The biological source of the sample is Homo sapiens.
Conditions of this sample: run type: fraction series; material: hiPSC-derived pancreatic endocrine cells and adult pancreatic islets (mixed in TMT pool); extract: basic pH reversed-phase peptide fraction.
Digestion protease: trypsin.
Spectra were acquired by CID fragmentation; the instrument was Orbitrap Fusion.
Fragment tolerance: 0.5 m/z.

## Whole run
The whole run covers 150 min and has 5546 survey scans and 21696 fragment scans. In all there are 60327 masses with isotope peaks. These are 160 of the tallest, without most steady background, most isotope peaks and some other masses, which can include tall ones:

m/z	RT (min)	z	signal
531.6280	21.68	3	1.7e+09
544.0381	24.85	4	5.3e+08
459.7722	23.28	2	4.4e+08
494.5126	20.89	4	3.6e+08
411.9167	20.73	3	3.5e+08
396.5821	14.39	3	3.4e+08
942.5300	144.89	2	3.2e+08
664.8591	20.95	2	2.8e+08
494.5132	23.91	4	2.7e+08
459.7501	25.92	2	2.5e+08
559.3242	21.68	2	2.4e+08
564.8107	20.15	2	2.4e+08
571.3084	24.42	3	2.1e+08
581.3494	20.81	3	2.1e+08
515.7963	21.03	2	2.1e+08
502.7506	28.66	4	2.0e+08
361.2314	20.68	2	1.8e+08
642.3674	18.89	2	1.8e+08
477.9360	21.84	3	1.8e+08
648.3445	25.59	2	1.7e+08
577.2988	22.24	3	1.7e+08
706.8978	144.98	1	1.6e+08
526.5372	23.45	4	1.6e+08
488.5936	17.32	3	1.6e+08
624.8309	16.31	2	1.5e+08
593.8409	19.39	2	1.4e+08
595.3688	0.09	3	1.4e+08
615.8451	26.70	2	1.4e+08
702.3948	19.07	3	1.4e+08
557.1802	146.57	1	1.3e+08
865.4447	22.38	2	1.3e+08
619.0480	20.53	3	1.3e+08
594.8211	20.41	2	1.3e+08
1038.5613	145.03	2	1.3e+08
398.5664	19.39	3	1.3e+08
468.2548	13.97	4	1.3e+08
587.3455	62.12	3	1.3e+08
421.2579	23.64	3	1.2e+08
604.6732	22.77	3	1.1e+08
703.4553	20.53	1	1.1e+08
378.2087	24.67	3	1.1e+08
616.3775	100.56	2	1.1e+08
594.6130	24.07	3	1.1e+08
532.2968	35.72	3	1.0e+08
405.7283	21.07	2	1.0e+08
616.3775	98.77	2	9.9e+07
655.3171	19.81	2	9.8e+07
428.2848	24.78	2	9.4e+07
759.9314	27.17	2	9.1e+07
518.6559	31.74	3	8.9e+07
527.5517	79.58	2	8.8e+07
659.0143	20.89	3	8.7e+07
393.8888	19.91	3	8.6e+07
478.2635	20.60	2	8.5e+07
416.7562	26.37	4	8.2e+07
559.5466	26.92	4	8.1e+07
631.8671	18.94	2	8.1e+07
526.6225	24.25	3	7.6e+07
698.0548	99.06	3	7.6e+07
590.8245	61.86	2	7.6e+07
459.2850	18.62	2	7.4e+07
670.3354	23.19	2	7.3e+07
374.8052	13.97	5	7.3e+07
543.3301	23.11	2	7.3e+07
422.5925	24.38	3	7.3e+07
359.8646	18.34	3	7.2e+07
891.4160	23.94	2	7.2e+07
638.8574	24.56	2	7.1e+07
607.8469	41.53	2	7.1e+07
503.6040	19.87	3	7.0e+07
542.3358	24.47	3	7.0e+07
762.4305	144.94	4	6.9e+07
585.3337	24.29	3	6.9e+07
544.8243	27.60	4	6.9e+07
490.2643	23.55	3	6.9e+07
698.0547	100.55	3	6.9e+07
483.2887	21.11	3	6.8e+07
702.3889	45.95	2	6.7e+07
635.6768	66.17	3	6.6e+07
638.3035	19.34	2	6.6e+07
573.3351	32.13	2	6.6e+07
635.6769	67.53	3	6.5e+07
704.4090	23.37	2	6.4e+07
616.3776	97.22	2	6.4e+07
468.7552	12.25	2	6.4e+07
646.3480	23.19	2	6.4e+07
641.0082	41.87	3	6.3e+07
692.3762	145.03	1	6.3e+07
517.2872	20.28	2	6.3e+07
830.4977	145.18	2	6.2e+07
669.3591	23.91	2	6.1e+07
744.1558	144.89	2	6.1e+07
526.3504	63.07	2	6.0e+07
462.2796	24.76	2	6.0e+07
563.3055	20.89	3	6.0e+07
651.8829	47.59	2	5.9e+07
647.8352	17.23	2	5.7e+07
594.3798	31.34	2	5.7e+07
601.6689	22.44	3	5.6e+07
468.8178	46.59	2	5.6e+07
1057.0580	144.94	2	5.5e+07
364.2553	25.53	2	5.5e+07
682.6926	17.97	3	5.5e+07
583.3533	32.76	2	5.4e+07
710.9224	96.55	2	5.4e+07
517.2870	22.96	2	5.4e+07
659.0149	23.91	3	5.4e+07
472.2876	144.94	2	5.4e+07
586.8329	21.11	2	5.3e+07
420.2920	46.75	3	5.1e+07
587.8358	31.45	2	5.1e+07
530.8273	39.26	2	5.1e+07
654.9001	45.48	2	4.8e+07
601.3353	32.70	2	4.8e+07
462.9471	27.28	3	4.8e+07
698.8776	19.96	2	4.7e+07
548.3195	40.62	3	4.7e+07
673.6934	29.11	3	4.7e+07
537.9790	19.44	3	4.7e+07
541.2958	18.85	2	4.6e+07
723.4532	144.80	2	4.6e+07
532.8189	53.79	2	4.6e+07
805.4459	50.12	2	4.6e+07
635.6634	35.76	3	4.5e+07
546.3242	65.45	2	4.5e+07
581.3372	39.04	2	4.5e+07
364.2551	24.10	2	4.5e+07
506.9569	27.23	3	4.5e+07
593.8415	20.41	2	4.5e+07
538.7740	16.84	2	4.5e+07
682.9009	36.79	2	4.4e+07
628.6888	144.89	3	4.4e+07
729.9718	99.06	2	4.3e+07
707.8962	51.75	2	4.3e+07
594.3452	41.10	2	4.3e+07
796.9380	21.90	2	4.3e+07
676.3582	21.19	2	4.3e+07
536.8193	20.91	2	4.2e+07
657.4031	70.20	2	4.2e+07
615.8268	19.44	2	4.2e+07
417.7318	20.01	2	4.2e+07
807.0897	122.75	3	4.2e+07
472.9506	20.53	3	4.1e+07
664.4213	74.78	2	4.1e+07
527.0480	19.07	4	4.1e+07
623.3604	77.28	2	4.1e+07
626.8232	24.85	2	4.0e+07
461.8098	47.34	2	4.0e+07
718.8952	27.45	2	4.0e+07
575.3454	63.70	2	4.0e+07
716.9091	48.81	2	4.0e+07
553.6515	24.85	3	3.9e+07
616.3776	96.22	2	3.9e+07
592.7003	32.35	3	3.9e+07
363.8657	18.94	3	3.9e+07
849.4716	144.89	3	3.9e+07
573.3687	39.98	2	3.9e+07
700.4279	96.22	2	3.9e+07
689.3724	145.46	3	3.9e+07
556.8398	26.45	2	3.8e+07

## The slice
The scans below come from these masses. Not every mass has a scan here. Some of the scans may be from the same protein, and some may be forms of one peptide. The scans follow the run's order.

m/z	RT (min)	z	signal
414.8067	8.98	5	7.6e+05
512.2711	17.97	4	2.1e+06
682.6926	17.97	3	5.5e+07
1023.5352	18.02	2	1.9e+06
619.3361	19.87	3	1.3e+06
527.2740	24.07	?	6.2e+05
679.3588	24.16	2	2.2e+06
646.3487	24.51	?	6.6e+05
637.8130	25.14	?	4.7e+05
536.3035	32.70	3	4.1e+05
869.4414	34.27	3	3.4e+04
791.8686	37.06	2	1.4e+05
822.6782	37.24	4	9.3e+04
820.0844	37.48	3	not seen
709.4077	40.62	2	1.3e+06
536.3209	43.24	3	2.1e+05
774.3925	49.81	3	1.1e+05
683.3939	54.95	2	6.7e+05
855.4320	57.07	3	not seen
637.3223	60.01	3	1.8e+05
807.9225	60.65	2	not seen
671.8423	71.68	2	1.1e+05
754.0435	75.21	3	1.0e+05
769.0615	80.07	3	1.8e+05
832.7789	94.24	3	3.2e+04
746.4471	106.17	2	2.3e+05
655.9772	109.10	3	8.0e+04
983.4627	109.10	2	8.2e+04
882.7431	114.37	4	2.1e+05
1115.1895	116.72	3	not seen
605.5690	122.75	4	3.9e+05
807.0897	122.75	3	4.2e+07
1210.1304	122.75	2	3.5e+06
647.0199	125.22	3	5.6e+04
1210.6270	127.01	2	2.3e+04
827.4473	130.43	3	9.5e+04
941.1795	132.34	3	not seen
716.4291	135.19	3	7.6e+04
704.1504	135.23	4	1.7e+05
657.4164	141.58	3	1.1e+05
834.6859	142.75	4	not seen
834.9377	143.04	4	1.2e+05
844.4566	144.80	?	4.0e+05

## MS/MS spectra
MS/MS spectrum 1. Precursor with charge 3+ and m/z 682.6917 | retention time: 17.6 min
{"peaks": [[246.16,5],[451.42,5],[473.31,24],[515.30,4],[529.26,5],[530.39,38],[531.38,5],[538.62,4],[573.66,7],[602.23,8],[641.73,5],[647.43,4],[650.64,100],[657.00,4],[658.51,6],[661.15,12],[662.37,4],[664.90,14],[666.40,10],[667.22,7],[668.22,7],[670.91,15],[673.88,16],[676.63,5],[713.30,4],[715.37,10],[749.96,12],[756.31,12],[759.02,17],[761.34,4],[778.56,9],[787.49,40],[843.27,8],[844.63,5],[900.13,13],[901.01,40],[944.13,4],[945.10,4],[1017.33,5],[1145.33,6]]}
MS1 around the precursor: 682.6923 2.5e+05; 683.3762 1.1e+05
Fragment assignments: 473.31 y2 +PK[TMT6plex]; 530.39 y3 +G; 658.51 y4 +Q; 715.37 y5 +G; 451.42 y7^2+ +GE; 515.30 y9^2+ +GA; 529.26 b3 +[TMT6plex]-NQG; 756.31 b6 +GGL; 1017.33 b9 +SSS; 1145.33 b11 +GA; 666.40 b13^2+ +GE; 759.02 b15^2+ +GQ; 787.49 b16^2+ +G; 749.96 b15-18^2+; 778.56 b16-18^2+; 531.38 y3 isotope
Proposed sequence: [TMT6plex]-NQGGGLSSSGAGEGQGPK[TMT6plex]
ID confidence: 0.99
From: Bifunctional glutamate/proline--tRNA ligase (EPRS1, P07814)

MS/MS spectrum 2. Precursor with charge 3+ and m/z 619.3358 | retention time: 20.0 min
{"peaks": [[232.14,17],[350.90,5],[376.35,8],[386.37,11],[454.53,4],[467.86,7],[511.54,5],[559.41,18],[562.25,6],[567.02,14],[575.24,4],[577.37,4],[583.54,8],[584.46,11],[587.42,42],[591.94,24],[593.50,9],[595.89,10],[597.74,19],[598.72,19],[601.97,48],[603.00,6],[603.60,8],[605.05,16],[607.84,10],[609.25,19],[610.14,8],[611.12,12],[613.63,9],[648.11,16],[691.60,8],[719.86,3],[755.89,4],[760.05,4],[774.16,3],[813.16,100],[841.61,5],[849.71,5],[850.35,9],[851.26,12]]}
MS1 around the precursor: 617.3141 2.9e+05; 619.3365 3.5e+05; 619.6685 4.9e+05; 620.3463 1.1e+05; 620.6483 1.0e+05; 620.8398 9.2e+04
Fragment assignments: 232.14 y2 +GR; 562.25 y6; 587.42 b1 +[TMT6plex]-K[TMT6plex]; 350.90 b2^2+ +L; 386.37 b3^2+ +A; 467.86 b4^2+ +Y; 511.54 b5^2+ +S; 583.54 b7^2+ +GS; 648.11 b8^2+ +E; 719.86 b10^2+ +SG; 813.16 b12^2+ +AD; 841.61 b13^2+ +G; 559.41 a1; 613.63 precursor-18^3+
Proposed sequence: [TMT6plex]-K[TMT6plex]LAYSGSESGADGR
ID confidence: 0.99
From: Uncharacterized protein KIAA0930 (KIAA0930, Q6ICG6)

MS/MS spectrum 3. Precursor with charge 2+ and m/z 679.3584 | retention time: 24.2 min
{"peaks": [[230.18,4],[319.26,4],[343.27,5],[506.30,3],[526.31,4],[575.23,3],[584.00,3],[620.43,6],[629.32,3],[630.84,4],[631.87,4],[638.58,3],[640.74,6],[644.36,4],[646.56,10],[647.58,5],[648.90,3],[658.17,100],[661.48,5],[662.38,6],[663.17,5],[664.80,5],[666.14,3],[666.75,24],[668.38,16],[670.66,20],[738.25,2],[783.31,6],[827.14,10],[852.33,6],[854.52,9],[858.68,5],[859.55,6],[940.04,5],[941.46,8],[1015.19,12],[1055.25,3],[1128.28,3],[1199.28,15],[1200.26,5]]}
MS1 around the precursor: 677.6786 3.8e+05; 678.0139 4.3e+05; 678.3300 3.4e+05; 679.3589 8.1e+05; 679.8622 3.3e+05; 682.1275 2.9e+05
Fragment assignments: 575.23 y5; 738.25 y6 +Y; 852.33 y7 +N; 1015.19 y8 +Y; 343.27 b1 +[TMT6plex]-L; 506.30 b2 +Y; 620.43 b3 +N; 783.31 b4 +Y; 854.52 b5 +A; 941.46 b6 +S; 670.66 precursor-18^2+
Proposed sequence: [TMT6plex]-LYNYASNQR
ID confidence: 0.99
From: Ras GTPase-activating-like protein IQGAP1 (IQGAP1, P46940) (or a close relative)

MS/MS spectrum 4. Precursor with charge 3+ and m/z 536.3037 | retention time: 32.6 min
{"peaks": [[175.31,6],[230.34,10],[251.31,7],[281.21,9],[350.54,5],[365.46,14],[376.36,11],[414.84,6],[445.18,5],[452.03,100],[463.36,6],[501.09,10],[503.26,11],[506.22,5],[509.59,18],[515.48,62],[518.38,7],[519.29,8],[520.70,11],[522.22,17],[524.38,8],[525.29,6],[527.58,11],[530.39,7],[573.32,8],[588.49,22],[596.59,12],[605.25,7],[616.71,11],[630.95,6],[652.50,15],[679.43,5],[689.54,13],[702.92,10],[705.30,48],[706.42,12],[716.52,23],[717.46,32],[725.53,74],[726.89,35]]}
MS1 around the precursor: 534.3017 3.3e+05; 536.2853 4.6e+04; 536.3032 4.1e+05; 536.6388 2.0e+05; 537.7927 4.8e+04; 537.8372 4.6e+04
Fragment assignments: 175.31 y1 +R; 452.03 y5^2+; 509.59 y6^2+ +D; 596.59 y8^2+ +SS; 503.26 b2 +[TMT6plex]-WS; 705.30 b4 +SD; 588.49 b6^2+ +LK[TMT6plex]; 652.50 b7^2+ +Q; 530.39 precursor-18^3+; 706.42 b4 isotope
Proposed sequence: [TMT6plex]-WSSDLK[TMT6plex]QER
ID confidence: 0.99
From: PHD finger protein 21A (PHF21A, Q96BD5)

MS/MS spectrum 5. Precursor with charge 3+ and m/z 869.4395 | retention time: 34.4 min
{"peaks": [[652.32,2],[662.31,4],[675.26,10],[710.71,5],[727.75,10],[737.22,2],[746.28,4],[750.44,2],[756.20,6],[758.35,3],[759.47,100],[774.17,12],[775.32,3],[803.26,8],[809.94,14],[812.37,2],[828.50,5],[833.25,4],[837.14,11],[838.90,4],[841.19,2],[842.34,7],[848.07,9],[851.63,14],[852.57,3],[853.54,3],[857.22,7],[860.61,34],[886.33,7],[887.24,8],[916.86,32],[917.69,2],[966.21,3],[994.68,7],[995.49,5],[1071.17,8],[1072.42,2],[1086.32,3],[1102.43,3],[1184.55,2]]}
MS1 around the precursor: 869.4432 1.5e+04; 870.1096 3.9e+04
Fragment assignments: 759.47 y11^2+; 809.94 y12^2+ +T; 860.61 y13^2+ +T; 916.86 y14^2+ +I; 1102.43 y18^2+; 675.26 b7; 774.17 b8 +V; 887.24 b9 +I; 851.63 y13-18^2+; 756.20 b8-18; 775.32 b8 isotope
Proposed sequence: [Acetyl]-SSDASQGVITTPPPPSM[Oxidation]PHK[TMT6plex]ER
ID confidence: 0.90
From: Gamma-adducin (ADD3, Q9UEY8)

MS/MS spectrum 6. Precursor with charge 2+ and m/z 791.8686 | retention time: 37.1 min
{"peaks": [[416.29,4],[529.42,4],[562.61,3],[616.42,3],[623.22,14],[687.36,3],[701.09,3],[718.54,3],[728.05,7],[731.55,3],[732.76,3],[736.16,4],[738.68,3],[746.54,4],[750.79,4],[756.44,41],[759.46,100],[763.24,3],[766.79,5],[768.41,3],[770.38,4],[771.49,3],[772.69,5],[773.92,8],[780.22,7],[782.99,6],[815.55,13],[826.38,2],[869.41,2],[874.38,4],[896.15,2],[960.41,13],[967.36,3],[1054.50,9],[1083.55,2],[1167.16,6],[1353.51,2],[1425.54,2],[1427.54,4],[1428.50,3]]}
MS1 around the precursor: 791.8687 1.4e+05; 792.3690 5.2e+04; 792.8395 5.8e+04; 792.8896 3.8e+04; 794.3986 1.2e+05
Fragment assignments: 623.22 y4; 967.36 y8; 1054.50 y9 +S; 416.29 b1 +[TMT6plex]-W; 529.42 b2 +L; 616.42 b3 +S; 687.36 b4 +A; 960.41 b7 +ASD; 782.99 precursor-18^2+
Proposed sequence: [TMT6plex]-WLSAASDC[Carbamidomethyl]C[Carbamidomethyl]QR
ID confidence: 0.99
From: Isoform 2 of Band 4.1-like protein 5 (EPB41L5, Q9HCM4-2)

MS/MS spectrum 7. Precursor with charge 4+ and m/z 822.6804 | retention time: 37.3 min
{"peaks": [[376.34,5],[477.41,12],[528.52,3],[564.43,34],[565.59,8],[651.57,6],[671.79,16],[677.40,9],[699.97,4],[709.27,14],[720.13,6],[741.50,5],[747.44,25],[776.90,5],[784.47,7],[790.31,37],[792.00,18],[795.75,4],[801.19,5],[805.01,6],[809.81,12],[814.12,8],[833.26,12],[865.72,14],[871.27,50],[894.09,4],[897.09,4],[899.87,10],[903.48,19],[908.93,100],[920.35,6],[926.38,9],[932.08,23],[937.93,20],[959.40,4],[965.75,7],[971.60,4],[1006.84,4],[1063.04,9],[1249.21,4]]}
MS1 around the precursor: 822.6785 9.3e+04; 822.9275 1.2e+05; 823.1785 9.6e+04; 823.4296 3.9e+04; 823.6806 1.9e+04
Fragment assignments: 376.34 y1 +K[TMT6plex]; 477.41 y2 +T; 564.43 y3 +S; 677.40 y4 +L; 920.35 y6 +EN; 651.57 b7^2+; 720.13 b8^2+ +H; 776.90 b9^2+ +N; 1006.84 b13^2+; 671.79 b13^3+; 1063.04 b14^2+ +L; 709.27 b14^3+; 747.44 b15^3+ +N; 790.31 b16^3+ +E; 1249.21 b17^2+ +E; 833.26 b17^3+; 871.27 b18^3+ +N; 908.93 b19^3+ +L; 903.48 y6-17; 565.59 y3 isotope
Proposed sequence: [TMT6plex]-TEENK[TMT6plex]IQHNGNC[Carbamidomethyl]QLNEENLSTK[TMT6plex]
ID confidence: 0.99
From: Splicing regulatory glutamine/lysine-rich protein 1 (SREK1, Q8WXA9)

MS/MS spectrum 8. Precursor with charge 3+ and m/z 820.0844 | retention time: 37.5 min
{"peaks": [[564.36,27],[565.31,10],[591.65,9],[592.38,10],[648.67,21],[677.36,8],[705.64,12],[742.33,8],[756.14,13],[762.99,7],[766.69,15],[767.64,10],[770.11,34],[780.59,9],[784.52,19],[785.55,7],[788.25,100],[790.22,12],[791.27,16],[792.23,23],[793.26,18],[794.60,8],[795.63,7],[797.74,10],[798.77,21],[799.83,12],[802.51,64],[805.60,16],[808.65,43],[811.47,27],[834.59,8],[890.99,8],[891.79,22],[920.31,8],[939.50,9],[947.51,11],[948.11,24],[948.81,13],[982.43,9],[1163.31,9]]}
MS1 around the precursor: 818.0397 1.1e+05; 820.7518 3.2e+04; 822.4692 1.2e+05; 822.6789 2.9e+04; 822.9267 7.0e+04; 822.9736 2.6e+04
Compared with scan 7, this peptide measures about 829.46 Da lighter. The peaks in common include that scan's y3, y4 and y6. Shifted by that mass, divided by the ion's charge: that scan's b13^2+ to 591.65 (b8^2+ here), b14^2+ to 648.67 (b9^2+ here), b17^2+ to 834.59 (b12^2+ here).
Fragment assignments: 564.36 y3 +STK[TMT6plex]; 677.36 y4 +L; 920.31 y6 +EN; 780.59 b5; 591.65 b8^2+ +NC[Carbamidomethyl]Q; 648.67 b9^2+ +L; 705.64 b10^2+ +N; 770.11 b11^2+ +E; 834.59 b12^2+ +E; 891.79 b13^2+ +N; 948.11 b14^2+ +L; 565.31 y3 isotope
Proposed sequence: [TMT6plex]-IQHN[Deamidated]GNC[Carbamidomethyl]QLNEENLSTK[TMT6plex]
ID confidence: 0.65
Lower-ranked matches: [TMT6plex]-IQ[Deamidated]HNGNC[Carbamidomethyl]QLNEENLSTK[TMT6plex] [0.05]; [TMT6plex]-IQHNGN[Deamidated]C[Carbamidomethyl]QLNEENLSTK[TMT6plex] [0.05]
The doubt is over which residue is modified.
From: Splicing regulatory glutamine/lysine-rich protein 1 (SREK1, Q8WXA9), if the peptide is right

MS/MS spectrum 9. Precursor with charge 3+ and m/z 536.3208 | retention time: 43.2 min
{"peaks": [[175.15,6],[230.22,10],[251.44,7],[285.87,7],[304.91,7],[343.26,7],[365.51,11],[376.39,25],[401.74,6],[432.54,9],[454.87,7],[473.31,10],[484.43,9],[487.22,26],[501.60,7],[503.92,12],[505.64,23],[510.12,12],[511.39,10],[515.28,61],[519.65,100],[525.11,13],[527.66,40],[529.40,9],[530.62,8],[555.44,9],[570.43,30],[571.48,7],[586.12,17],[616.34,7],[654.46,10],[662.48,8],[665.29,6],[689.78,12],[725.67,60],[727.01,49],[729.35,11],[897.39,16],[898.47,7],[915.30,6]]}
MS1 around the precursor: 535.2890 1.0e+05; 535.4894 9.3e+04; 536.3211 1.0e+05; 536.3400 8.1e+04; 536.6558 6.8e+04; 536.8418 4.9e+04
Fragment assignments: 376.39 y1 +K[TMT6plex]; 473.31 y2 +P; 570.43 y3 +P; 285.87 y3^2+; 454.87 b6^2+; 519.65 b7^2+ +E; 616.34 b9^2+ +PP; 511.39 b3-17; 571.48 y3 isotope
Proposed sequence: [TMT6plex]-AARPPWEPPK[TMT6plex]
ID confidence: 0.90
From: Ribonuclease 3 (DROSHA, Q9NRR4)

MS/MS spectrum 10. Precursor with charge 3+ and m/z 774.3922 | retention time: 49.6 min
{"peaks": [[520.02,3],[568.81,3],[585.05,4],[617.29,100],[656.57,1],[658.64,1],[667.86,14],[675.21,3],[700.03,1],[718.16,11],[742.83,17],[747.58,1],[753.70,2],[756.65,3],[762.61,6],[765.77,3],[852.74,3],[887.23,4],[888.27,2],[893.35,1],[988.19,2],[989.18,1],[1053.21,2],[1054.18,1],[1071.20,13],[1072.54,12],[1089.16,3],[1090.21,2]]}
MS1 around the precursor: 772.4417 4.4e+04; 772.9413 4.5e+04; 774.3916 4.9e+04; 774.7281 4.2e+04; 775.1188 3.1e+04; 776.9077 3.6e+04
Relative to scan 5, this peptide measures about 285.14 Da lighter. Shared peaks include that scan's b7 and b9. Moved by the same mass, divided by the ion's charge: that scan's y11^2+ to 617.29 (y9^2+ here), y12^2+ to 667.86 (y10^2+ here), y13^2+ to 718.16 (y11^2+ here).
Fragment assignments: 617.29 y9^2+; 667.86 y10^2+ +T; 718.16 y11^2+ +T; 852.74 y14^2+ +GVI; 675.21 b7; 887.23 b9 +VI; 1089.16 b11 +TT; 1071.20 b11-18; 888.27 b9 isotope; 1090.21 b11 isotope
Proposed sequence: [Acetyl]-SSDASQGVITTPPPPSM[Oxidation]PHK[TMT6plex]
ID confidence: 0.90
From: Gamma-adducin (ADD3, Q9UEY8)

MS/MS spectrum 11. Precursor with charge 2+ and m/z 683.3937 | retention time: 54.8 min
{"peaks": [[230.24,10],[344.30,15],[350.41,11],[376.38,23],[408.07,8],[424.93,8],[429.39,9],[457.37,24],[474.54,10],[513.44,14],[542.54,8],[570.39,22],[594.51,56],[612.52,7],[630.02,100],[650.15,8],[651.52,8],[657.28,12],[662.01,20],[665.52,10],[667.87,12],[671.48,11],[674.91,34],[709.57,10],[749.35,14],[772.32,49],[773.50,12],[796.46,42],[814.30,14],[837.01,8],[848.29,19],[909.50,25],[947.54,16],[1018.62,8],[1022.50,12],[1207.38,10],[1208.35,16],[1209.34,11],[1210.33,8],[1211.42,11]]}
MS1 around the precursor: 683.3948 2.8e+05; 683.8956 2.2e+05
Fragment assignments: 376.38 y1 +K[TMT6plex]; 594.51 y3 +SM; 709.57 y4 +D; 796.46 y5 +S; 909.50 y6 +I; 1022.50 y7 +L; 344.30 b1 +[TMT6plex]-N; 457.37 b2 +L; 570.39 b3 +I; 657.28 b4 +S; 772.32 b5 +D; 429.39 a2; 542.54 a3; 773.50 b5 isotope
Proposed sequence: [TMT6plex]-NLISDSMK[TMT6plex]
ID confidence: 0.99
From: DNA-directed RNA polymerase I subunit RPA49 (POLR1E, Q9GZS1)

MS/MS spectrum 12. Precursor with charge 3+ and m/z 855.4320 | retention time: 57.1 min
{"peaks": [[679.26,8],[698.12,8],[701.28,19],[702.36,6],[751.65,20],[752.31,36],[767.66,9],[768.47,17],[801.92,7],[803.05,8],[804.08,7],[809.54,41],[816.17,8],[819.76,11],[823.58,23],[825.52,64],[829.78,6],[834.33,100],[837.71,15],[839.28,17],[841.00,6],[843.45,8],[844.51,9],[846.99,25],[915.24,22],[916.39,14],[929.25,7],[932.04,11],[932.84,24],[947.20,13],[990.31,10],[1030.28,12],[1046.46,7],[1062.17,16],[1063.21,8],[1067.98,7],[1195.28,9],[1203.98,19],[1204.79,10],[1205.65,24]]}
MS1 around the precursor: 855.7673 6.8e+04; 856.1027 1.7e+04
Fragment assignments: 915.24 y8; 1030.28 y9 +D; 752.31 y11^2+ +K[TMT6plex]D; 809.54 y12^2+ +D; 990.31 y15^2+ +DMD; 1067.98 y17^2+ +GV; 701.28 b5; 947.20 b7 +MD; 1062.17 b8 +D; 767.66 b10^2+ +K[TMT6plex]D; 825.52 b11^2+ +D; 1046.46 b15^2+; 1195.28 b18^2+ +VQA; 702.36 b5 isotope; 916.39 y8 isotope; 1063.21 b8 isotope
Proposed sequence: [TMT6plex]-SLGVDMDDK[TMT6plex]DDAHYAVQAR
ID confidence: 0.99
From: GTP-binding protein 4 (GTPBP4, Q9BZE4)

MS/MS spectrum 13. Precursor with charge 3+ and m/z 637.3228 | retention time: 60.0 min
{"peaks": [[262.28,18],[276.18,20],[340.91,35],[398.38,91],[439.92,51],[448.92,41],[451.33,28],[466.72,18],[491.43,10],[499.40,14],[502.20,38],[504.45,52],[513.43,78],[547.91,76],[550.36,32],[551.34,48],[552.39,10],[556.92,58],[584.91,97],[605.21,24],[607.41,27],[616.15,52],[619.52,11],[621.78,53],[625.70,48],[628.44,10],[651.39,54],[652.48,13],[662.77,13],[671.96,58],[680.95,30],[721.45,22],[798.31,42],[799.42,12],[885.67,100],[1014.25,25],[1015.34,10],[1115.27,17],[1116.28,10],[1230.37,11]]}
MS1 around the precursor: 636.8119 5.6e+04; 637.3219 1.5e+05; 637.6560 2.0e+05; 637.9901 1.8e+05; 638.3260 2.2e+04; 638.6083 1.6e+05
Fragment assignments: 451.33 y3 +YLR; 550.36 y4 +V; 651.39 y5 +T; 798.31 y6 +F; 616.15 y10^2+; 551.34 b3 +[TMT6plex]-SPH; 340.91 b4^2+ +E; 398.38 b5^2+ +D; 448.92 b6^2+ +T; 513.43 b7^2+ +E; 556.92 b8^2+ +S; 680.95 b10^2+ +FT; 504.45 b7-18^2+; 547.91 b8-18^2+; 721.45 b11-18^2+; 552.39 b3 isotope; 652.48 y5 isotope; 799.42 y6 isotope
Proposed sequence: [TMT6plex]-SPHEDTESFTVYLR
ID confidence: 0.99
From: Proton-coupled zinc antiporter SLC30A9, mitochondrial (SLC30A9, Q6PML9)

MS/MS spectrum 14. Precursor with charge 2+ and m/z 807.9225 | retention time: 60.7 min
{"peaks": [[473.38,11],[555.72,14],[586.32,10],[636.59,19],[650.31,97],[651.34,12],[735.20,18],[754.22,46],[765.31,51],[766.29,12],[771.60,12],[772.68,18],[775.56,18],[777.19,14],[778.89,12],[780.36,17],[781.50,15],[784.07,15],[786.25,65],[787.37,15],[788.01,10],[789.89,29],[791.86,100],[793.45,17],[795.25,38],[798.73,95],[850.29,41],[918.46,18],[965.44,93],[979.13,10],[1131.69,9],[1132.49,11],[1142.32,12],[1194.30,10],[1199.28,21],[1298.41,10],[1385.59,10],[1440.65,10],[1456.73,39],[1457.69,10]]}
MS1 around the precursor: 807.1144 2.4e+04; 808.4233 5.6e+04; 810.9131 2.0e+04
Fragment assignments: 650.31 y5; 765.31 y6 +D; 1142.32 y9 +YVD; 1199.28 y10 +G; 1298.41 y11 +V; 473.38 b3 +[TMT6plex]-SVG; 735.20 b5 +YV; 850.29 b6 +D; 965.44 b7 +D; 1194.30 b9 +TQ; 1440.65 b11 +FV; 798.73 precursor-18^2+; 651.34 y5 isotope; 766.29 y6 isotope
Proposed sequence: [TMT6plex]-SVGYVDDTQFVR
ID confidence: 0.99
From: HLA class I histocompatibility antigen, C alpha chain (HLA-C, P10321) (or a close relative)

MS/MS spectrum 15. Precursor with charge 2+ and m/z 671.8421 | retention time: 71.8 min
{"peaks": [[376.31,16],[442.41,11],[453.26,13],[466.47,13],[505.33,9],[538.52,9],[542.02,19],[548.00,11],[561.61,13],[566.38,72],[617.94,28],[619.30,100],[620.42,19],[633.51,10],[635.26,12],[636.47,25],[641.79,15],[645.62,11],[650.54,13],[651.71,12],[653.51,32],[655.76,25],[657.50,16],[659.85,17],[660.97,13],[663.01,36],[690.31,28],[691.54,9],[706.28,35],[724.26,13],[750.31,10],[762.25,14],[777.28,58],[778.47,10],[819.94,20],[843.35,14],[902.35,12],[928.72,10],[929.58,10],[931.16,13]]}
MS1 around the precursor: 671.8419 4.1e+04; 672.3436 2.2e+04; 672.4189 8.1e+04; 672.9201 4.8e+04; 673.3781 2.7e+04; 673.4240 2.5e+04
Fragment assignments: no assignments
Proposed sequence: unknown

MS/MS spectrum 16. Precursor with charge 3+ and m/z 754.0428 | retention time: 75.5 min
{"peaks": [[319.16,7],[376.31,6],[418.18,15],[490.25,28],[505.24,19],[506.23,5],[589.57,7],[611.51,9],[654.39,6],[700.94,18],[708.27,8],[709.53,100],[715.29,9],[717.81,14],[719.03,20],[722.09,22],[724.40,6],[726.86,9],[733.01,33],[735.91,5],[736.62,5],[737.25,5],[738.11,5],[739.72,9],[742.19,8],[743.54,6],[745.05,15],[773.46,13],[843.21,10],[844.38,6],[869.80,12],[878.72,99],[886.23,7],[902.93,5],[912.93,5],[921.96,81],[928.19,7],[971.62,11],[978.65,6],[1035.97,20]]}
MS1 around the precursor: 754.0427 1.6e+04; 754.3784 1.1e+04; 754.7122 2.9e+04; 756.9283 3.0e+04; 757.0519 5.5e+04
Fragment assignments: 376.31 y1 +K[TMT6plex]; 490.25 y2 +N; 589.57 y3 +V; 978.65 y6 +NM[Oxidation]Q; 611.51 y8^2+ +NE; 709.53 y10^2+ +PV; 773.46 y11^2+ +Q; 878.72 y13^2+ +PL; 921.96 y14^2+ +S; 971.62 y15^2+ +V; 1035.97 y16^2+ +E; 319.16 b2 +[Acetyl]-M[Oxidation]E; 418.18 b3 +V; 505.24 b4 +S; 715.29 b6 +PL; 843.21 b7 +Q; 886.23 b15^2+; 506.23 b4 isotope; 844.38 b7 isotope
Proposed sequence: [Acetyl]-M[Oxidation]EVSPLQPVNENM[Oxidation]QVNK[TMT6plex]
ID confidence: 0.99
From: DNA topoisomerase 2-alpha (TOP2A, P11388)

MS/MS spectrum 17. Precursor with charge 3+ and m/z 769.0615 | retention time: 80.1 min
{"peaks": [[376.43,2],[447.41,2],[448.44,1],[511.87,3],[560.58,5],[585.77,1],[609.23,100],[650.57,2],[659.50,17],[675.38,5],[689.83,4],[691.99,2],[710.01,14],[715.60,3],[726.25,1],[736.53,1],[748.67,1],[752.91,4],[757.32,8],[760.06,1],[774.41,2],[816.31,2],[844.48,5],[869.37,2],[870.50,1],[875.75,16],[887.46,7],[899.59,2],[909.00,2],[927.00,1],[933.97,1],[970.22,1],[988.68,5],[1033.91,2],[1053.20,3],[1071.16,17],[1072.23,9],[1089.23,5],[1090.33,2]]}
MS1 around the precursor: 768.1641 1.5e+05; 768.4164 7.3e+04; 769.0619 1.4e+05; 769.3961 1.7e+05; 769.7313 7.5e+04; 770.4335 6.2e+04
Relative to scan 10, the neutral mass is about 15.99 Da lighter. The peaks in common include that scan's b7 and b9. Shifted by that mass, divided by the ion's charge: that scan's y9^2+ to 609.23, y10^2+ to 659.50, y11^2+ to 710.01, y14^2+ to 844.48.
Fragment assignments: 511.87 y7^2+; 560.58 y8^2+ +P; 609.23 y9^2+ +P; 659.50 y10^2+ +T; 710.01 y11^2+ +T; 844.48 y14^2+ +GVI; 675.38 b7; 774.41 b8 +V; 887.46 b9 +I; 988.68 b10 +T
Proposed sequence: [Acetyl]-SSDASQGVITTPPPPSMPHK[TMT6plex]
ID confidence: 0.90
From: Gamma-adducin (ADD3, Q9UEY8)

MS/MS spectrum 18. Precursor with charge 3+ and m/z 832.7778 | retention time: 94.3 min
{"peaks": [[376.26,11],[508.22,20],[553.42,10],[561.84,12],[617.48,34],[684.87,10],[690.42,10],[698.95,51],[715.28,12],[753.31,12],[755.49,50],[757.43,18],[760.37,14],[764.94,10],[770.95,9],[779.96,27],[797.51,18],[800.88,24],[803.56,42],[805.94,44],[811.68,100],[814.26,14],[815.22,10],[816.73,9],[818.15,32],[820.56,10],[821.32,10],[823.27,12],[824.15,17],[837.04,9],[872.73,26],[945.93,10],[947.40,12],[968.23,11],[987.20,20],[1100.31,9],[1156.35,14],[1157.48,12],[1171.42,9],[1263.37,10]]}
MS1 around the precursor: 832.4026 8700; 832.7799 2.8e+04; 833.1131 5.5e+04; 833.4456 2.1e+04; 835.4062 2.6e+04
Fragment assignments: 376.26 y1 +K[TMT6plex]; 753.31 y4 +M[Oxidation]TE; 824.15 y5 +A; 987.20 y6 +Y; 1100.31 y7 +L; 1263.37 y8 +Y; 764.94 y10^2+ +HQ; 968.23 b7; 553.42 b8^2+ +H; 617.48 b9^2+ +Q; 698.95 b10^2+ +Y; 755.49 b11^2+ +L; 837.04 b12^2+ +Y; 872.73 b13^2+ +A; 945.93 b14^2+ +M[Oxidation]
Proposed sequence: [TMT6plex]-DLVLSPNHQYLYAM[Oxidation]TEK[TMT6plex]
ID confidence: 0.99
From: Plexin-A1 (PLXNA1, Q9UIW2)

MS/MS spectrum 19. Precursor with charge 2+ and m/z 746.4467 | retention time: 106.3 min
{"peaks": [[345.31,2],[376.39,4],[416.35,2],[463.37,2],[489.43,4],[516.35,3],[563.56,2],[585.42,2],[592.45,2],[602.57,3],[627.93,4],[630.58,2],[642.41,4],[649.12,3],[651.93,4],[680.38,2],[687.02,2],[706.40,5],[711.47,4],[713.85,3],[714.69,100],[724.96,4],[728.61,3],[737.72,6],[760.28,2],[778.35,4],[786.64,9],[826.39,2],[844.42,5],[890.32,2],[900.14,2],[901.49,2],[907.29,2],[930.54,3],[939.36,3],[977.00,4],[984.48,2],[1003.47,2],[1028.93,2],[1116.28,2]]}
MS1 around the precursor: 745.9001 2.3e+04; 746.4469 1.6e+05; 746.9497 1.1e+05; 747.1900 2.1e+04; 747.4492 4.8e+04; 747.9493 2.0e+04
Fragment assignments: 376.39 y1 +K[TMT6plex]; 489.43 y2 +L; 602.57 y3 +I; 786.64 y5 +AL; 706.40 b4; 890.32 b6 +AL; 1003.47 b7 +I; 737.72 precursor-18^2+
Proposed sequence: [TMT6plex]-DVM[Oxidation]DALILK[TMT6plex]
ID confidence: 0.99
From: Leucine-rich repeat-containing protein 47 (LRRC47, Q8N1G4)

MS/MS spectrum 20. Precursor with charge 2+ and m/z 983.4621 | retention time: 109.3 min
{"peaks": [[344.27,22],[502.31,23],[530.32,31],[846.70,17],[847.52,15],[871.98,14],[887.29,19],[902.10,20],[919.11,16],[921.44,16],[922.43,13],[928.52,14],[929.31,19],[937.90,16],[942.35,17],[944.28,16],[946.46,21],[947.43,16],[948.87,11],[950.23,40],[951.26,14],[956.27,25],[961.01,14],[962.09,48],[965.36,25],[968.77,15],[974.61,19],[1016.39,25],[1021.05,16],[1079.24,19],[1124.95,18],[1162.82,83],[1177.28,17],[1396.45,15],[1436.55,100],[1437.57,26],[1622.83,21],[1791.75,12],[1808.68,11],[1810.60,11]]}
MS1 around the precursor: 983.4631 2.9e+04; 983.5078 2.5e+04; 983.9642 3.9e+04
Fragment assignments: 950.23 y8; 1079.24 y9 +E; 1436.55 y12 +PFL; 1622.83 y13 +W; 344.27 b1 +[TMT6plex]-N; 530.32 b2 +W; 887.29 b5 +PFL; 1016.39 b6 +E; 1791.75 b13; 502.31 y4 or a2; 974.61 precursor-18^2+; 951.26 y8 isotope; 1437.57 y12 isotope
Proposed sequence: [TMT6plex]-NWPFLEGC[Carbamidomethyl]AC[Carbamidomethyl]TPER
ID confidence: 0.90
From: Baculoviral IAP repeat-containing protein 5 (BIRC5, O15392)

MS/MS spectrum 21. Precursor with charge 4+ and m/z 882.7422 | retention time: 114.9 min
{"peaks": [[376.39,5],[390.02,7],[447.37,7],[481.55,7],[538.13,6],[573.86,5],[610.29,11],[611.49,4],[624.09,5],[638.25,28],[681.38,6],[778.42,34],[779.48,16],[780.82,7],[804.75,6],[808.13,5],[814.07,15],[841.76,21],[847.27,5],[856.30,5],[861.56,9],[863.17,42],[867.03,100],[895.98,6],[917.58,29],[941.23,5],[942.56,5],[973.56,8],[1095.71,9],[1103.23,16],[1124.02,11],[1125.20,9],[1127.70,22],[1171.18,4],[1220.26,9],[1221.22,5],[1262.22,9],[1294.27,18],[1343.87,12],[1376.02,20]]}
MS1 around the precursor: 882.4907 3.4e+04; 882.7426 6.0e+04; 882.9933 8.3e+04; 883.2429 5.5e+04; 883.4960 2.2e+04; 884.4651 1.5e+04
Fragment assignments: 376.39 y1 +K[TMT6plex]; 447.37 y2 +A; 610.29 y3 +Y; 681.38 y4 +A; 778.42 y5 +P; 390.02 y5^2+; 856.30 y21^3+; 481.55 b5^2+; 538.13 b6^2+ +L; 638.25 b8^2+ +AE; 780.82 b18^3+; 1220.26 b19^2+ +V; 814.07 b19^3+; 863.17 b20^3+ +M[Oxidation]; 973.56 b23^3+ +YPA; 1343.87 a9; 611.49 y3 isotope; 779.48 y5 isotope
Proposed sequence: [TMT6plex]-SGK[TMT6plex]TELAEPIAIRPTSETVM[Oxidation]YPAYAK[TMT6plex] at M+1
ID confidence: 0.35
From: Bifunctional glutamate/proline--tRNA ligase (EPRS1, P07814), if the peptide is right

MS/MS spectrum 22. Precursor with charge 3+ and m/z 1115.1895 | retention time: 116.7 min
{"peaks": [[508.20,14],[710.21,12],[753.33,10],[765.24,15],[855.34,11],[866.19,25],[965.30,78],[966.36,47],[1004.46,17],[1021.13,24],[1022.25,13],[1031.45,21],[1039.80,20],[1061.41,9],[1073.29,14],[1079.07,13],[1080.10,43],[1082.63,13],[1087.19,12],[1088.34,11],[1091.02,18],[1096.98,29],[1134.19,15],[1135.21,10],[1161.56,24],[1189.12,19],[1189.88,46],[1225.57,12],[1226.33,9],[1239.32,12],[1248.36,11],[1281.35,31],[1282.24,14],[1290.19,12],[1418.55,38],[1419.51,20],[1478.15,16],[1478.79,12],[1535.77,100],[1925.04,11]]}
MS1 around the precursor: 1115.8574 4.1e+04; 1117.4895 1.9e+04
Fragment assignments: 765.24 y6; 710.21 y11^2+; 1189.88 y20^2+; 1239.32 y21^2+ +V; 1418.55 y25^2+; 508.20 b2 +[TMT6plex]-YD; 866.19 b6; 965.30 b7 +V; 1248.36 b10 +PGE; 1031.45 b17^2+; 1161.56 b19^2+ +FI; 1225.57 b20^2+ +Q; 1290.19 b21^2+ +Q[Deamidated]; 1478.15 b24^2+ +C[Carbamidomethyl]TD; 1535.77 b25^2+ +D; 753.33 b5 or b13^2+; 1039.80 y17-17^2+ or y17-18^2+; 1281.35 b21-18^2+ or b21-17^2+; 966.36 b7 isotope
Proposed sequence: [TMT6plex]-YDGSTIVPGEQGAEYQHFIQQ[Deamidated]C[Carbamidomethyl]TDDVR
ID confidence: 0.55
Lower-ranked matches: [TMT6plex]-YDGSTIVPGEQGAEYQHFIQQC[Carbamidomethyl]TDDVR at M+1 [0.30]; [TMT6plex]-YDGSTIVPGEQGAEYQHFIQ[Deamidated]QC[Carbamidomethyl]TDDVR [0.10]
From: Coactosin-like protein (COTL1, Q14019)

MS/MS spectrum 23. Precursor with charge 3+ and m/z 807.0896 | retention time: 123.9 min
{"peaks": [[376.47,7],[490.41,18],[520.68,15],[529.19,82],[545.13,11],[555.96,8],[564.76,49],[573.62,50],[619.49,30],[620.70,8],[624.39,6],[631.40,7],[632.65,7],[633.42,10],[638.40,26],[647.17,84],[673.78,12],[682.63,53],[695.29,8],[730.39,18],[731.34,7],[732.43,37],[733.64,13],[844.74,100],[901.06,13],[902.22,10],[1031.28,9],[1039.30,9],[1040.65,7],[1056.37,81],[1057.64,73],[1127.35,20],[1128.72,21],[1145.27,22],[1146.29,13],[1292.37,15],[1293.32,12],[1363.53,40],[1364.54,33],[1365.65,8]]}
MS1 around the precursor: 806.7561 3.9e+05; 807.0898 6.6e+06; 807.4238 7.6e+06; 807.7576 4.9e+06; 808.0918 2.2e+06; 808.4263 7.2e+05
Fragment assignments: 376.47 y1 +K[TMT6plex]; 490.41 y2 +N; 619.49 y3 +E; 732.43 y4 +L; 1056.37 y7 +PNI; 529.19 y7^2+; 695.29 y11^2+; 631.40 b4; 730.39 b5 +V; 1031.28 b8 +GDE; 545.13 b9^2+ +G; 1145.27 b10 +G; 573.62 b10^2+; 1292.37 b11 +F; 647.17 b11^2+; 1363.53 b12 +A; 682.63 b12^2+; 844.74 b15^2+ +PNI; 901.06 b16^2+ +L; 1127.35 y8 or b10-18; 731.34 b5 isotope; 1146.29 b10 isotope; 1293.32 b11 isotope; 1364.54 b12 isotope
Proposed sequence: [TMT6plex]-DATNVGDEGGFAPNILENK[TMT6plex]
ID confidence: 0.99
From: Alpha-enolase (ENO1, P06733)

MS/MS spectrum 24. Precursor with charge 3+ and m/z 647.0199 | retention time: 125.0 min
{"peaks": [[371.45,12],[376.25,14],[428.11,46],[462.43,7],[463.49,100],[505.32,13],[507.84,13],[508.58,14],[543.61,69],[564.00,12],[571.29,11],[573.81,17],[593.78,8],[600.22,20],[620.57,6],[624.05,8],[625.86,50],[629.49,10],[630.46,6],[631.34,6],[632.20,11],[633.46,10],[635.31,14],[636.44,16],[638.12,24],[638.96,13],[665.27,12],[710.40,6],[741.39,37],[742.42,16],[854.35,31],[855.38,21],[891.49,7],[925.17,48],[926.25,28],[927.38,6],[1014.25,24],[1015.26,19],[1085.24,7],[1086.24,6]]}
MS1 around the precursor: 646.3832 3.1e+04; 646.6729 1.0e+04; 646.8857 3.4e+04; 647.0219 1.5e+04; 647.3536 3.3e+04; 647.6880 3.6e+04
Fragment assignments: 376.25 y1 +K[TMT6plex]; 505.32 y2 +E; 665.27 y3 +C[Carbamidomethyl]; 925.17 y5 +PY; 463.49 y5^2+; 1085.24 y6 +C[Carbamidomethyl]; 543.61 y6^2+; 600.22 y7^2+ +I; 571.29 b3 +[TMT6plex]-ELV; 741.39 b5 +AV; 854.35 b6 +I; 428.11 b6^2+; 507.84 b7^2+ +C[Carbamidomethyl]; 638.12 b9^2+ +PY; 742.42 b5 isotope; 855.38 b6 isotope; 926.25 y5 isotope; 1086.24 y6 isotope
Proposed sequence: [TMT6plex]-ELVAVIC[Carbamidomethyl]PYC[Carbamidomethyl]EK[TMT6plex]
ID confidence: 0.99
From: AN1-type zinc finger protein 1 (ZFAND1, Q8TCF1)

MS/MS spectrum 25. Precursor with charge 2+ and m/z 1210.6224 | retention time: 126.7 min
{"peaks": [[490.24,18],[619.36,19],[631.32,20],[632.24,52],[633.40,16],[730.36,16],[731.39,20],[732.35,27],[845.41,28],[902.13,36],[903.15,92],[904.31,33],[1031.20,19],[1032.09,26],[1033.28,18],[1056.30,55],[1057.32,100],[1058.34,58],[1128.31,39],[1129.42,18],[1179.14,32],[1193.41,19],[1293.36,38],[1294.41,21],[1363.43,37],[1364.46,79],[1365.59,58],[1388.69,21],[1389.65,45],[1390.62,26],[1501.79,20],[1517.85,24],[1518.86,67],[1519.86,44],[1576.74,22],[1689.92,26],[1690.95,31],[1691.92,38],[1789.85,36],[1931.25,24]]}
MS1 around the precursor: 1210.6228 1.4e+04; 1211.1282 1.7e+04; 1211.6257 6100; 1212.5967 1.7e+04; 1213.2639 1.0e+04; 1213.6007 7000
Fragment assignments: 490.24 y2 +NK[TMT6plex]; 619.36 y3 +E; 732.35 y4 +L; 845.41 y5 +I; 1057.32 y7 +PN[Deamidated]; 1389.65 y11; 1518.86 y12 +E; 1690.95 y14 +GD; 1789.85 y15 +V; 631.32 b4; 730.36 b5 +V; 902.13 b7 +GD; 1031.20 b8 +E; 1363.43 b12; 1501.79 y12-17; 1128.31 y8 or b10-17; 1058.34 y7 isotope; 1390.62 y11 isotope; 1519.86 y12 isotope; 1691.92 y14 isotope
Proposed sequence: [TMT6plex]-DATNVGDEGGFAPN[Deamidated]ILENK[TMT6plex]
ID confidence: 0.45
Lower-ranked matches: [TMT6plex]-DATN[Deamidated]VGDEGGFAPNILENK[TMT6plex] [0.40]
The doubt is over which residue is modified.
From: Alpha-enolase (ENO1, P06733)

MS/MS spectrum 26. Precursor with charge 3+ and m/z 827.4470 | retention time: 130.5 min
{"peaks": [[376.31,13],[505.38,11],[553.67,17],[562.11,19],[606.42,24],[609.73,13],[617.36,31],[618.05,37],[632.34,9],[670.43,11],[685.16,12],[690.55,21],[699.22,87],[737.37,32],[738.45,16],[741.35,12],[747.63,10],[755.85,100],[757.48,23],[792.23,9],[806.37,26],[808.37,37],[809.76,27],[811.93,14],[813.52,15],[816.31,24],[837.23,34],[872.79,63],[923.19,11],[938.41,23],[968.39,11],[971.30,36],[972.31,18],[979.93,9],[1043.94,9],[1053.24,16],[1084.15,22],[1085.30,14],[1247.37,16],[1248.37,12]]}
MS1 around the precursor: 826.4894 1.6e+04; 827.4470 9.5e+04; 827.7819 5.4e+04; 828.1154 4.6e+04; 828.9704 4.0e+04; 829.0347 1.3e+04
Relative to scan 18, the neutral mass is about 15.99 Da lighter. Recurring here: scan 18's b7, b8^2+, b9^2+, b10^2+, b11^2+, b12^2+, b13^2+ and y1. Shifted by that mass, divided by the ion's charge: scan 18's b14^2+ to 938.41, y4 to 737.37, y5 to 808.37, y6 to 971.30.
Fragment assignments: 376.31 y1 +K[TMT6plex]; 505.38 y2 +E; 606.42 y3 +T; 737.37 y4 +M; 808.37 y5 +A; 971.30 y6 +Y; 670.43 b4; 757.48 b5 +S; 968.39 b7 +PN; 553.67 b8^2+ +H; 617.36 b9^2+ +Q; 699.22 b10^2+ +Y; 755.85 b11^2+ +L; 837.23 b12^2+ +Y; 872.79 b13^2+ +A; 938.41 b14^2+ +M; 1053.24 b16^2+ +TE; 1043.94 b16-18^2+; 738.45 y4 isotope; 972.31 y6 isotope
Proposed sequence: [TMT6plex]-DLVLSPNHQYLYAMTEK[TMT6plex]
ID confidence: 0.99
From: Plexin-A1 (PLXNA1, Q9UIW2)

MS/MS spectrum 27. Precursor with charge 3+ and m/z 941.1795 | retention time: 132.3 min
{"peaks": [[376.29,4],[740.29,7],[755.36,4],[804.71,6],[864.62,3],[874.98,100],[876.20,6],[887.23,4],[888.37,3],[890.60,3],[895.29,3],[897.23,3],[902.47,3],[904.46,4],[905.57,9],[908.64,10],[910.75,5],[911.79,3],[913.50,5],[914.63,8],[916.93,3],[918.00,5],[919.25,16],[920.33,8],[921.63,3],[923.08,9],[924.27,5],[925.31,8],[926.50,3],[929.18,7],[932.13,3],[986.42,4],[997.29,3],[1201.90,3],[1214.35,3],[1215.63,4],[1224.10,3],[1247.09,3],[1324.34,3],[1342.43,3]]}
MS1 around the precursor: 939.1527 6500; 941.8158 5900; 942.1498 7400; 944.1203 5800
Fragment assignments: 986.42 y10; 902.47 b6; 918.00 b15^2+; 997.29 b17^2+ +SA; 755.36 b5-18
Proposed sequence: [TMT6plex]-VTTLEEQLAGAHQQVSALQQGAGVR at M+1
ID confidence: 0.70
From: Liprin-alpha-4 (PPFIA4, O75335), if the peptide is right

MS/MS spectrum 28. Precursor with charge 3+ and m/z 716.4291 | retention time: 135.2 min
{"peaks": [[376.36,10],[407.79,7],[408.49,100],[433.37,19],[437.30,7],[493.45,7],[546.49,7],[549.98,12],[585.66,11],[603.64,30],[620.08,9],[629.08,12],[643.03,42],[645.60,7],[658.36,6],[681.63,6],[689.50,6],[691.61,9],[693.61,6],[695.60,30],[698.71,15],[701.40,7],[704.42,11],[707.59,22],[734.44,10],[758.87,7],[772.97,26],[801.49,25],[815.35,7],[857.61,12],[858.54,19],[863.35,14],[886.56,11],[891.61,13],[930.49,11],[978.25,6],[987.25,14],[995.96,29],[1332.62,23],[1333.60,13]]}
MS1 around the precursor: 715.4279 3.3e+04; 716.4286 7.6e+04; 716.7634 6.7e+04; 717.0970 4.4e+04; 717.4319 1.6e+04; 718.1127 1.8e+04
Fragment assignments: 376.36 y1 +K[TMT6plex]; 433.37 y2 +G; 546.49 y3 +L; 603.64 y4 +G; 734.44 y5 +M; 863.35 y6 +E; 1332.62 y11; 815.35 b3 +[TMT6plex]-K[TMT6plex]LN[Deamidated]; 408.49 b3^2+; 493.45 b5^2+ +GI; 549.98 b6^2+ +L; 585.66 b7^2+ +A; 643.03 b8^2+ +D; 707.59 b9^2+ +E; 772.97 b10^2+ +M; 801.49 b11^2+ +G; 886.56 b13^2+ +LG; 698.71 b9-18^2+; 1333.60 y11 isotope
Proposed sequence: [TMT6plex]-K[TMT6plex]LN[Deamidated]GILADEMGLGK[TMT6plex]
ID confidence: 0.95
From: Helicase SRCAP (SRCAP, Q6ZRS2)

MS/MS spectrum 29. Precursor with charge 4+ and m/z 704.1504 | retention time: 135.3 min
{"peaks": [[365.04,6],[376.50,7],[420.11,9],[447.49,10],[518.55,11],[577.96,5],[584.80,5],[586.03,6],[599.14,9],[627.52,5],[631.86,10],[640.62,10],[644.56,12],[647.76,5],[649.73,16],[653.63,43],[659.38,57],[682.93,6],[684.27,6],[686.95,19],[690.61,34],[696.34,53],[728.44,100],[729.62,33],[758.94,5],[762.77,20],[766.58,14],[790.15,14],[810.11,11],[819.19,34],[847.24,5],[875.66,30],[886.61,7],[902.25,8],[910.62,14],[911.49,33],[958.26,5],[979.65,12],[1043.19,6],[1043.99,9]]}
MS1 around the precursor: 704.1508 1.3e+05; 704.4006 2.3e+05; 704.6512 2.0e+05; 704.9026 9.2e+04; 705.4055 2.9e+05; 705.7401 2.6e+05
Fragment assignments: 376.50 y1 +K[TMT6plex]; 447.49 y2 +A; 518.55 y3 +A; 728.44 y5 +PL; 365.04 y5^2+; 586.03 y14^3+; 599.14 b9^2+; 649.73 b10^2+ +T; 762.77 b12^2+ +II; 819.19 b13^2+ +L; 875.66 b14^2+ +L; 911.49 b15^2+ +A; 979.65 b16^2+ +H; 653.63 b16^3+; 1043.99 b17^2+ +Q; 696.34 b17^3+; 790.15 b20^3+ +PLA; 902.25 b15-18^2+; 729.62 y5 isotope
Proposed sequence: [TMT6plex]-ALEGC[Carbamidomethyl]SPDHTIILLAHQPLAAK[TMT6plex]
ID confidence: 0.99
From: Transmembrane protein with metallophosphoesterase domain (TMPPE, Q6ZT21)

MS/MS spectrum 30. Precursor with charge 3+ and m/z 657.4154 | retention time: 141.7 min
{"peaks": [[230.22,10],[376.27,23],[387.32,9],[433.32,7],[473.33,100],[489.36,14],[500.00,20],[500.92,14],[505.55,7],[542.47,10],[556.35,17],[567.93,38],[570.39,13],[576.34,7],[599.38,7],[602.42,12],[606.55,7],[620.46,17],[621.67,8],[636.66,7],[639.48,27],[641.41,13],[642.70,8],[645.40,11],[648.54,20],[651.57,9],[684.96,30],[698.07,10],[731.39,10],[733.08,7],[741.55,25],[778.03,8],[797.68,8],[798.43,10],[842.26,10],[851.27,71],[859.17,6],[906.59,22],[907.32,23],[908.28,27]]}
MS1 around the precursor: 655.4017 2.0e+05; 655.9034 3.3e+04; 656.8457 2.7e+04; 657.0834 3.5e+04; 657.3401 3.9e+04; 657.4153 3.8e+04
Fragment assignments: 376.27 y1 +K[TMT6plex]; 489.36 y2 +L; 602.42 y3 +L; 731.39 y4 +E; 599.38 y8^2+; 778.03 y9^2+ +K[TMT6plex]; 387.32 b2^2+ +[TMT6plex]-WK[TMT6plex]; 500.00 b4^2+ +PQ; 556.35 b5^2+ +L; 620.46 b6^2+ +Q; 684.96 b7^2+ +E; 741.55 b8^2+ +L; 798.43 b9^2+ +L; 651.57 precursor-18^3+
Proposed sequence: [TMT6plex]-WK[TMT6plex]PQLQELLK[TMT6plex]
ID confidence: 0.99
From: Lysine-specific demethylase 6B (KDM6B, O15054)

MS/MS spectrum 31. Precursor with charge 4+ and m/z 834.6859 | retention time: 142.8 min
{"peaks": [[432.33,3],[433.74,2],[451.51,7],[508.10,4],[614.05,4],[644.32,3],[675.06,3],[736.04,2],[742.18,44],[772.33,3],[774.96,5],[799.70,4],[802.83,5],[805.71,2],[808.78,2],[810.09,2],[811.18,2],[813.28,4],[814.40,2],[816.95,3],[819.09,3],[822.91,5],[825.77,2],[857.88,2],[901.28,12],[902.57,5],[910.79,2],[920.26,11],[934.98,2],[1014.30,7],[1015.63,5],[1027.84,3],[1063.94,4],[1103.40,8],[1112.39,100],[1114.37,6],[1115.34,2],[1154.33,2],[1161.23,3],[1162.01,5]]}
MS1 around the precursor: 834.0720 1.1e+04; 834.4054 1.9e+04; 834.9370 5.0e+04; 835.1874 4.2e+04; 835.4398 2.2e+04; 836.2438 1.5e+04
Fragment assignments: 920.26 y14^2+; 1112.39 y18^2+; 742.18 y18^3+; 432.33 b2 +[TMT6plex]-TT; 644.32 b4 +PD; 772.33 b5 +Q; 901.28 b6 +E
Proposed sequence: [TMT6plex]-TTPDQELVPASEPVWERPWSVEEIRR
ID confidence: 0.90
From: WASH complex subunit 2C (WASHC2C, Q9Y4E1)

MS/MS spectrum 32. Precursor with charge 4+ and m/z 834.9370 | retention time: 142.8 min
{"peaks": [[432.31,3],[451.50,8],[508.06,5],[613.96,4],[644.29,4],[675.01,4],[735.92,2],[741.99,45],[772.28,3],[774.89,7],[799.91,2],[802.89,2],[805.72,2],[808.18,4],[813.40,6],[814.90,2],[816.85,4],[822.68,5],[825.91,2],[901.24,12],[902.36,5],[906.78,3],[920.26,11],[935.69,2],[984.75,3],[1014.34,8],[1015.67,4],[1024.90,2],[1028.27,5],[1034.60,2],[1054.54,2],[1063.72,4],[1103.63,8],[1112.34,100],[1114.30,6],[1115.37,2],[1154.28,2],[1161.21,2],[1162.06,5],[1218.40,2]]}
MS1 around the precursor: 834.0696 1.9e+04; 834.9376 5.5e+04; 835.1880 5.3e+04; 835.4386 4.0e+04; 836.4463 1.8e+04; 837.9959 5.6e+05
Fragment assignments: 920.26 y14^2+; 984.75 y15^2+ +E; 1063.72 y17^2+ +AS; 1112.34 y18^2+ +P; 741.99 y18^3+; 432.31 b2 +[TMT6plex]-TT; 644.29 b4 +PD; 772.28 b5 +Q; 901.24 b6 +E; 1014.34 b7 +L; 902.36 b6 isotope
Proposed sequence: [TMT6plex]-TTPDQELVPASEPVWERPWSVEEIRR at M+1
ID confidence: 0.90
From: WASH complex subunit 2C (WASHC2C, Q9Y4E1)

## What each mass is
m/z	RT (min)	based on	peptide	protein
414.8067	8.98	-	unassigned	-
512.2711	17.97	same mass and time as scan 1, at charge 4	[TMT6plex]-NQGGGLSSSGAGEGQGPK[TMT6plex]	EPRS1
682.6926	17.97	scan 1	[TMT6plex]-NQGGGLSSSGAGEGQGPK[TMT6plex]	EPRS1
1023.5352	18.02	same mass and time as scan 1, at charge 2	[TMT6plex]-NQGGGLSSSGAGEGQGPK[TMT6plex]	EPRS1
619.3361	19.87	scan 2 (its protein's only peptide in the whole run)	[TMT6plex]-K[TMT6plex]LAYSGSESGADGR	KIAA0930 (rests on one peptide)
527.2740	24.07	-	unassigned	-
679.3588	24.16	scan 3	[TMT6plex]-LYNYASNQR	IQGAP1 (or a close relative)
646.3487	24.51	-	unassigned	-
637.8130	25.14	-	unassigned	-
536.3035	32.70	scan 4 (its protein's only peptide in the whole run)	[TMT6plex]-WSSDLK[TMT6plex]QER	PHF21A (rests on one peptide)
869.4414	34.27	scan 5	[Acetyl]-SSDASQGVITTPPPPSM[Oxidation]PHK[TMT6plex]ER	ADD3
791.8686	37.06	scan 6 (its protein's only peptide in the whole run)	[TMT6plex]-WLSAASDC[Carbamidomethyl]C[Carbamidomethyl]QR	EPB41L5 (rests on one peptide)
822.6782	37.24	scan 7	[TMT6plex]-TEENK[TMT6plex]IQHNGNC[Carbamidomethyl]QLNEENLSTK[TMT6plex]	SREK1
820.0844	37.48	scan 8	[TMT6plex]-IQHN[Deamidated]GNC[Carbamidomethyl]QLNEENLSTK[TMT6plex] (uncertain)	SREK1, if the peptide is right
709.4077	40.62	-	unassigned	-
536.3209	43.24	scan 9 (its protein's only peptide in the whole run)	[TMT6plex]-AARPPWEPPK[TMT6plex]	DROSHA (rests on one peptide)
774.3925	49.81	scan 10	[Acetyl]-SSDASQGVITTPPPPSM[Oxidation]PHK[TMT6plex]	ADD3
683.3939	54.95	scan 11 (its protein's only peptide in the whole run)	[TMT6plex]-NLISDSMK[TMT6plex]	POLR1E (rests on one peptide)
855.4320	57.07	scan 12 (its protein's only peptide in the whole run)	[TMT6plex]-SLGVDMDDK[TMT6plex]DDAHYAVQAR	GTPBP4 (rests on one peptide)
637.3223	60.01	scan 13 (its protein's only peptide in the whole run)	[TMT6plex]-SPHEDTESFTVYLR	SLC30A9 (rests on one peptide)
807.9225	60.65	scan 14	[TMT6plex]-SVGYVDDTQFVR	HLA-C (or a close relative)
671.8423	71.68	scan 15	unassigned	-
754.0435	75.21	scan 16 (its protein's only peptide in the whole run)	[Acetyl]-M[Oxidation]EVSPLQPVNENM[Oxidation]QVNK[TMT6plex]	TOP2A (rests on one peptide)
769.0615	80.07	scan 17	[Acetyl]-SSDASQGVITTPPPPSMPHK[TMT6plex]	ADD3
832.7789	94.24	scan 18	[TMT6plex]-DLVLSPNHQYLYAM[Oxidation]TEK[TMT6plex]	PLXNA1
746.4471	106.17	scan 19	[TMT6plex]-DVM[Oxidation]DALILK[TMT6plex]	LRRC47
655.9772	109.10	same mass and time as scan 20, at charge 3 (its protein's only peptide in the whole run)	[TMT6plex]-NWPFLEGC[Carbamidomethyl]AC[Carbamidomethyl]TPER	BIRC5 (rests on one peptide)
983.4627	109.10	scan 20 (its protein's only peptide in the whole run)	[TMT6plex]-NWPFLEGC[Carbamidomethyl]AC[Carbamidomethyl]TPER	BIRC5 (rests on one peptide)
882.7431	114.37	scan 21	[TMT6plex]-SGK[TMT6plex]TELAEPIAIRPTSETVM[Oxidation]YPAYAK[TMT6plex] at M+1 (only a guess)	EPRS1, if the peptide is right
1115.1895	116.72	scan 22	[TMT6plex]-YDGSTIVPGEQGAEYQHFIQQ[Deamidated]C[Carbamidomethyl]TDDVR (modification uncertain)	COTL1
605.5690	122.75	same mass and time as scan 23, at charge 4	[TMT6plex]-DATNVGDEGGFAPNILENK[TMT6plex]	ENO1
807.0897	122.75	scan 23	[TMT6plex]-DATNVGDEGGFAPNILENK[TMT6plex]	ENO1
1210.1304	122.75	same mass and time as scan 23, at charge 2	[TMT6plex]-DATNVGDEGGFAPNILENK[TMT6plex]	ENO1
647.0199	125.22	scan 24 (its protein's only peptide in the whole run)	[TMT6plex]-ELVAVIC[Carbamidomethyl]PYC[Carbamidomethyl]EK[TMT6plex]	ZFAND1 (rests on one peptide)
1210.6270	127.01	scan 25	[TMT6plex]-DATNVGDEGGFAPN[Deamidated]ILENK[TMT6plex] (site uncertain)	ENO1
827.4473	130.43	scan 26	[TMT6plex]-DLVLSPNHQYLYAMTEK[TMT6plex]	PLXNA1
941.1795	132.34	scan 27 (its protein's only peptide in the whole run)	[TMT6plex]-VTTLEEQLAGAHQQVSALQQGAGVR at M+1 (uncertain)	PPFIA4, if the peptide is right (rests on one peptide)
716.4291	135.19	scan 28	[TMT6plex]-K[TMT6plex]LN[Deamidated]GILADEMGLGK[TMT6plex]	SRCAP
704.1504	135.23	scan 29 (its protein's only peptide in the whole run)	[TMT6plex]-ALEGC[Carbamidomethyl]SPDHTIILLAHQPLAAK[TMT6plex]	TMPPE (rests on one peptide)
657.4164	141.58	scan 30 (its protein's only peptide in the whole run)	[TMT6plex]-WK[TMT6plex]PQLQELLK[TMT6plex]	KDM6B (rests on one peptide)
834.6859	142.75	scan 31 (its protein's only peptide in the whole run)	[TMT6plex]-TTPDQELVPASEPVWERPWSVEEIRR	WASHC2C (rests on one peptide)
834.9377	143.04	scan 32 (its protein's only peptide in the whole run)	[TMT6plex]-TTPDQELVPASEPVWERPWSVEEIRR at M+1	WASHC2C (rests on one peptide)
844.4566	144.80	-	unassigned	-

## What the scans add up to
- Scans 5, 10 and 17: 2 peptides of Gamma-adducin (ADD3, Q9UEY8). These scans cover residues 2-23 of its 706 residues.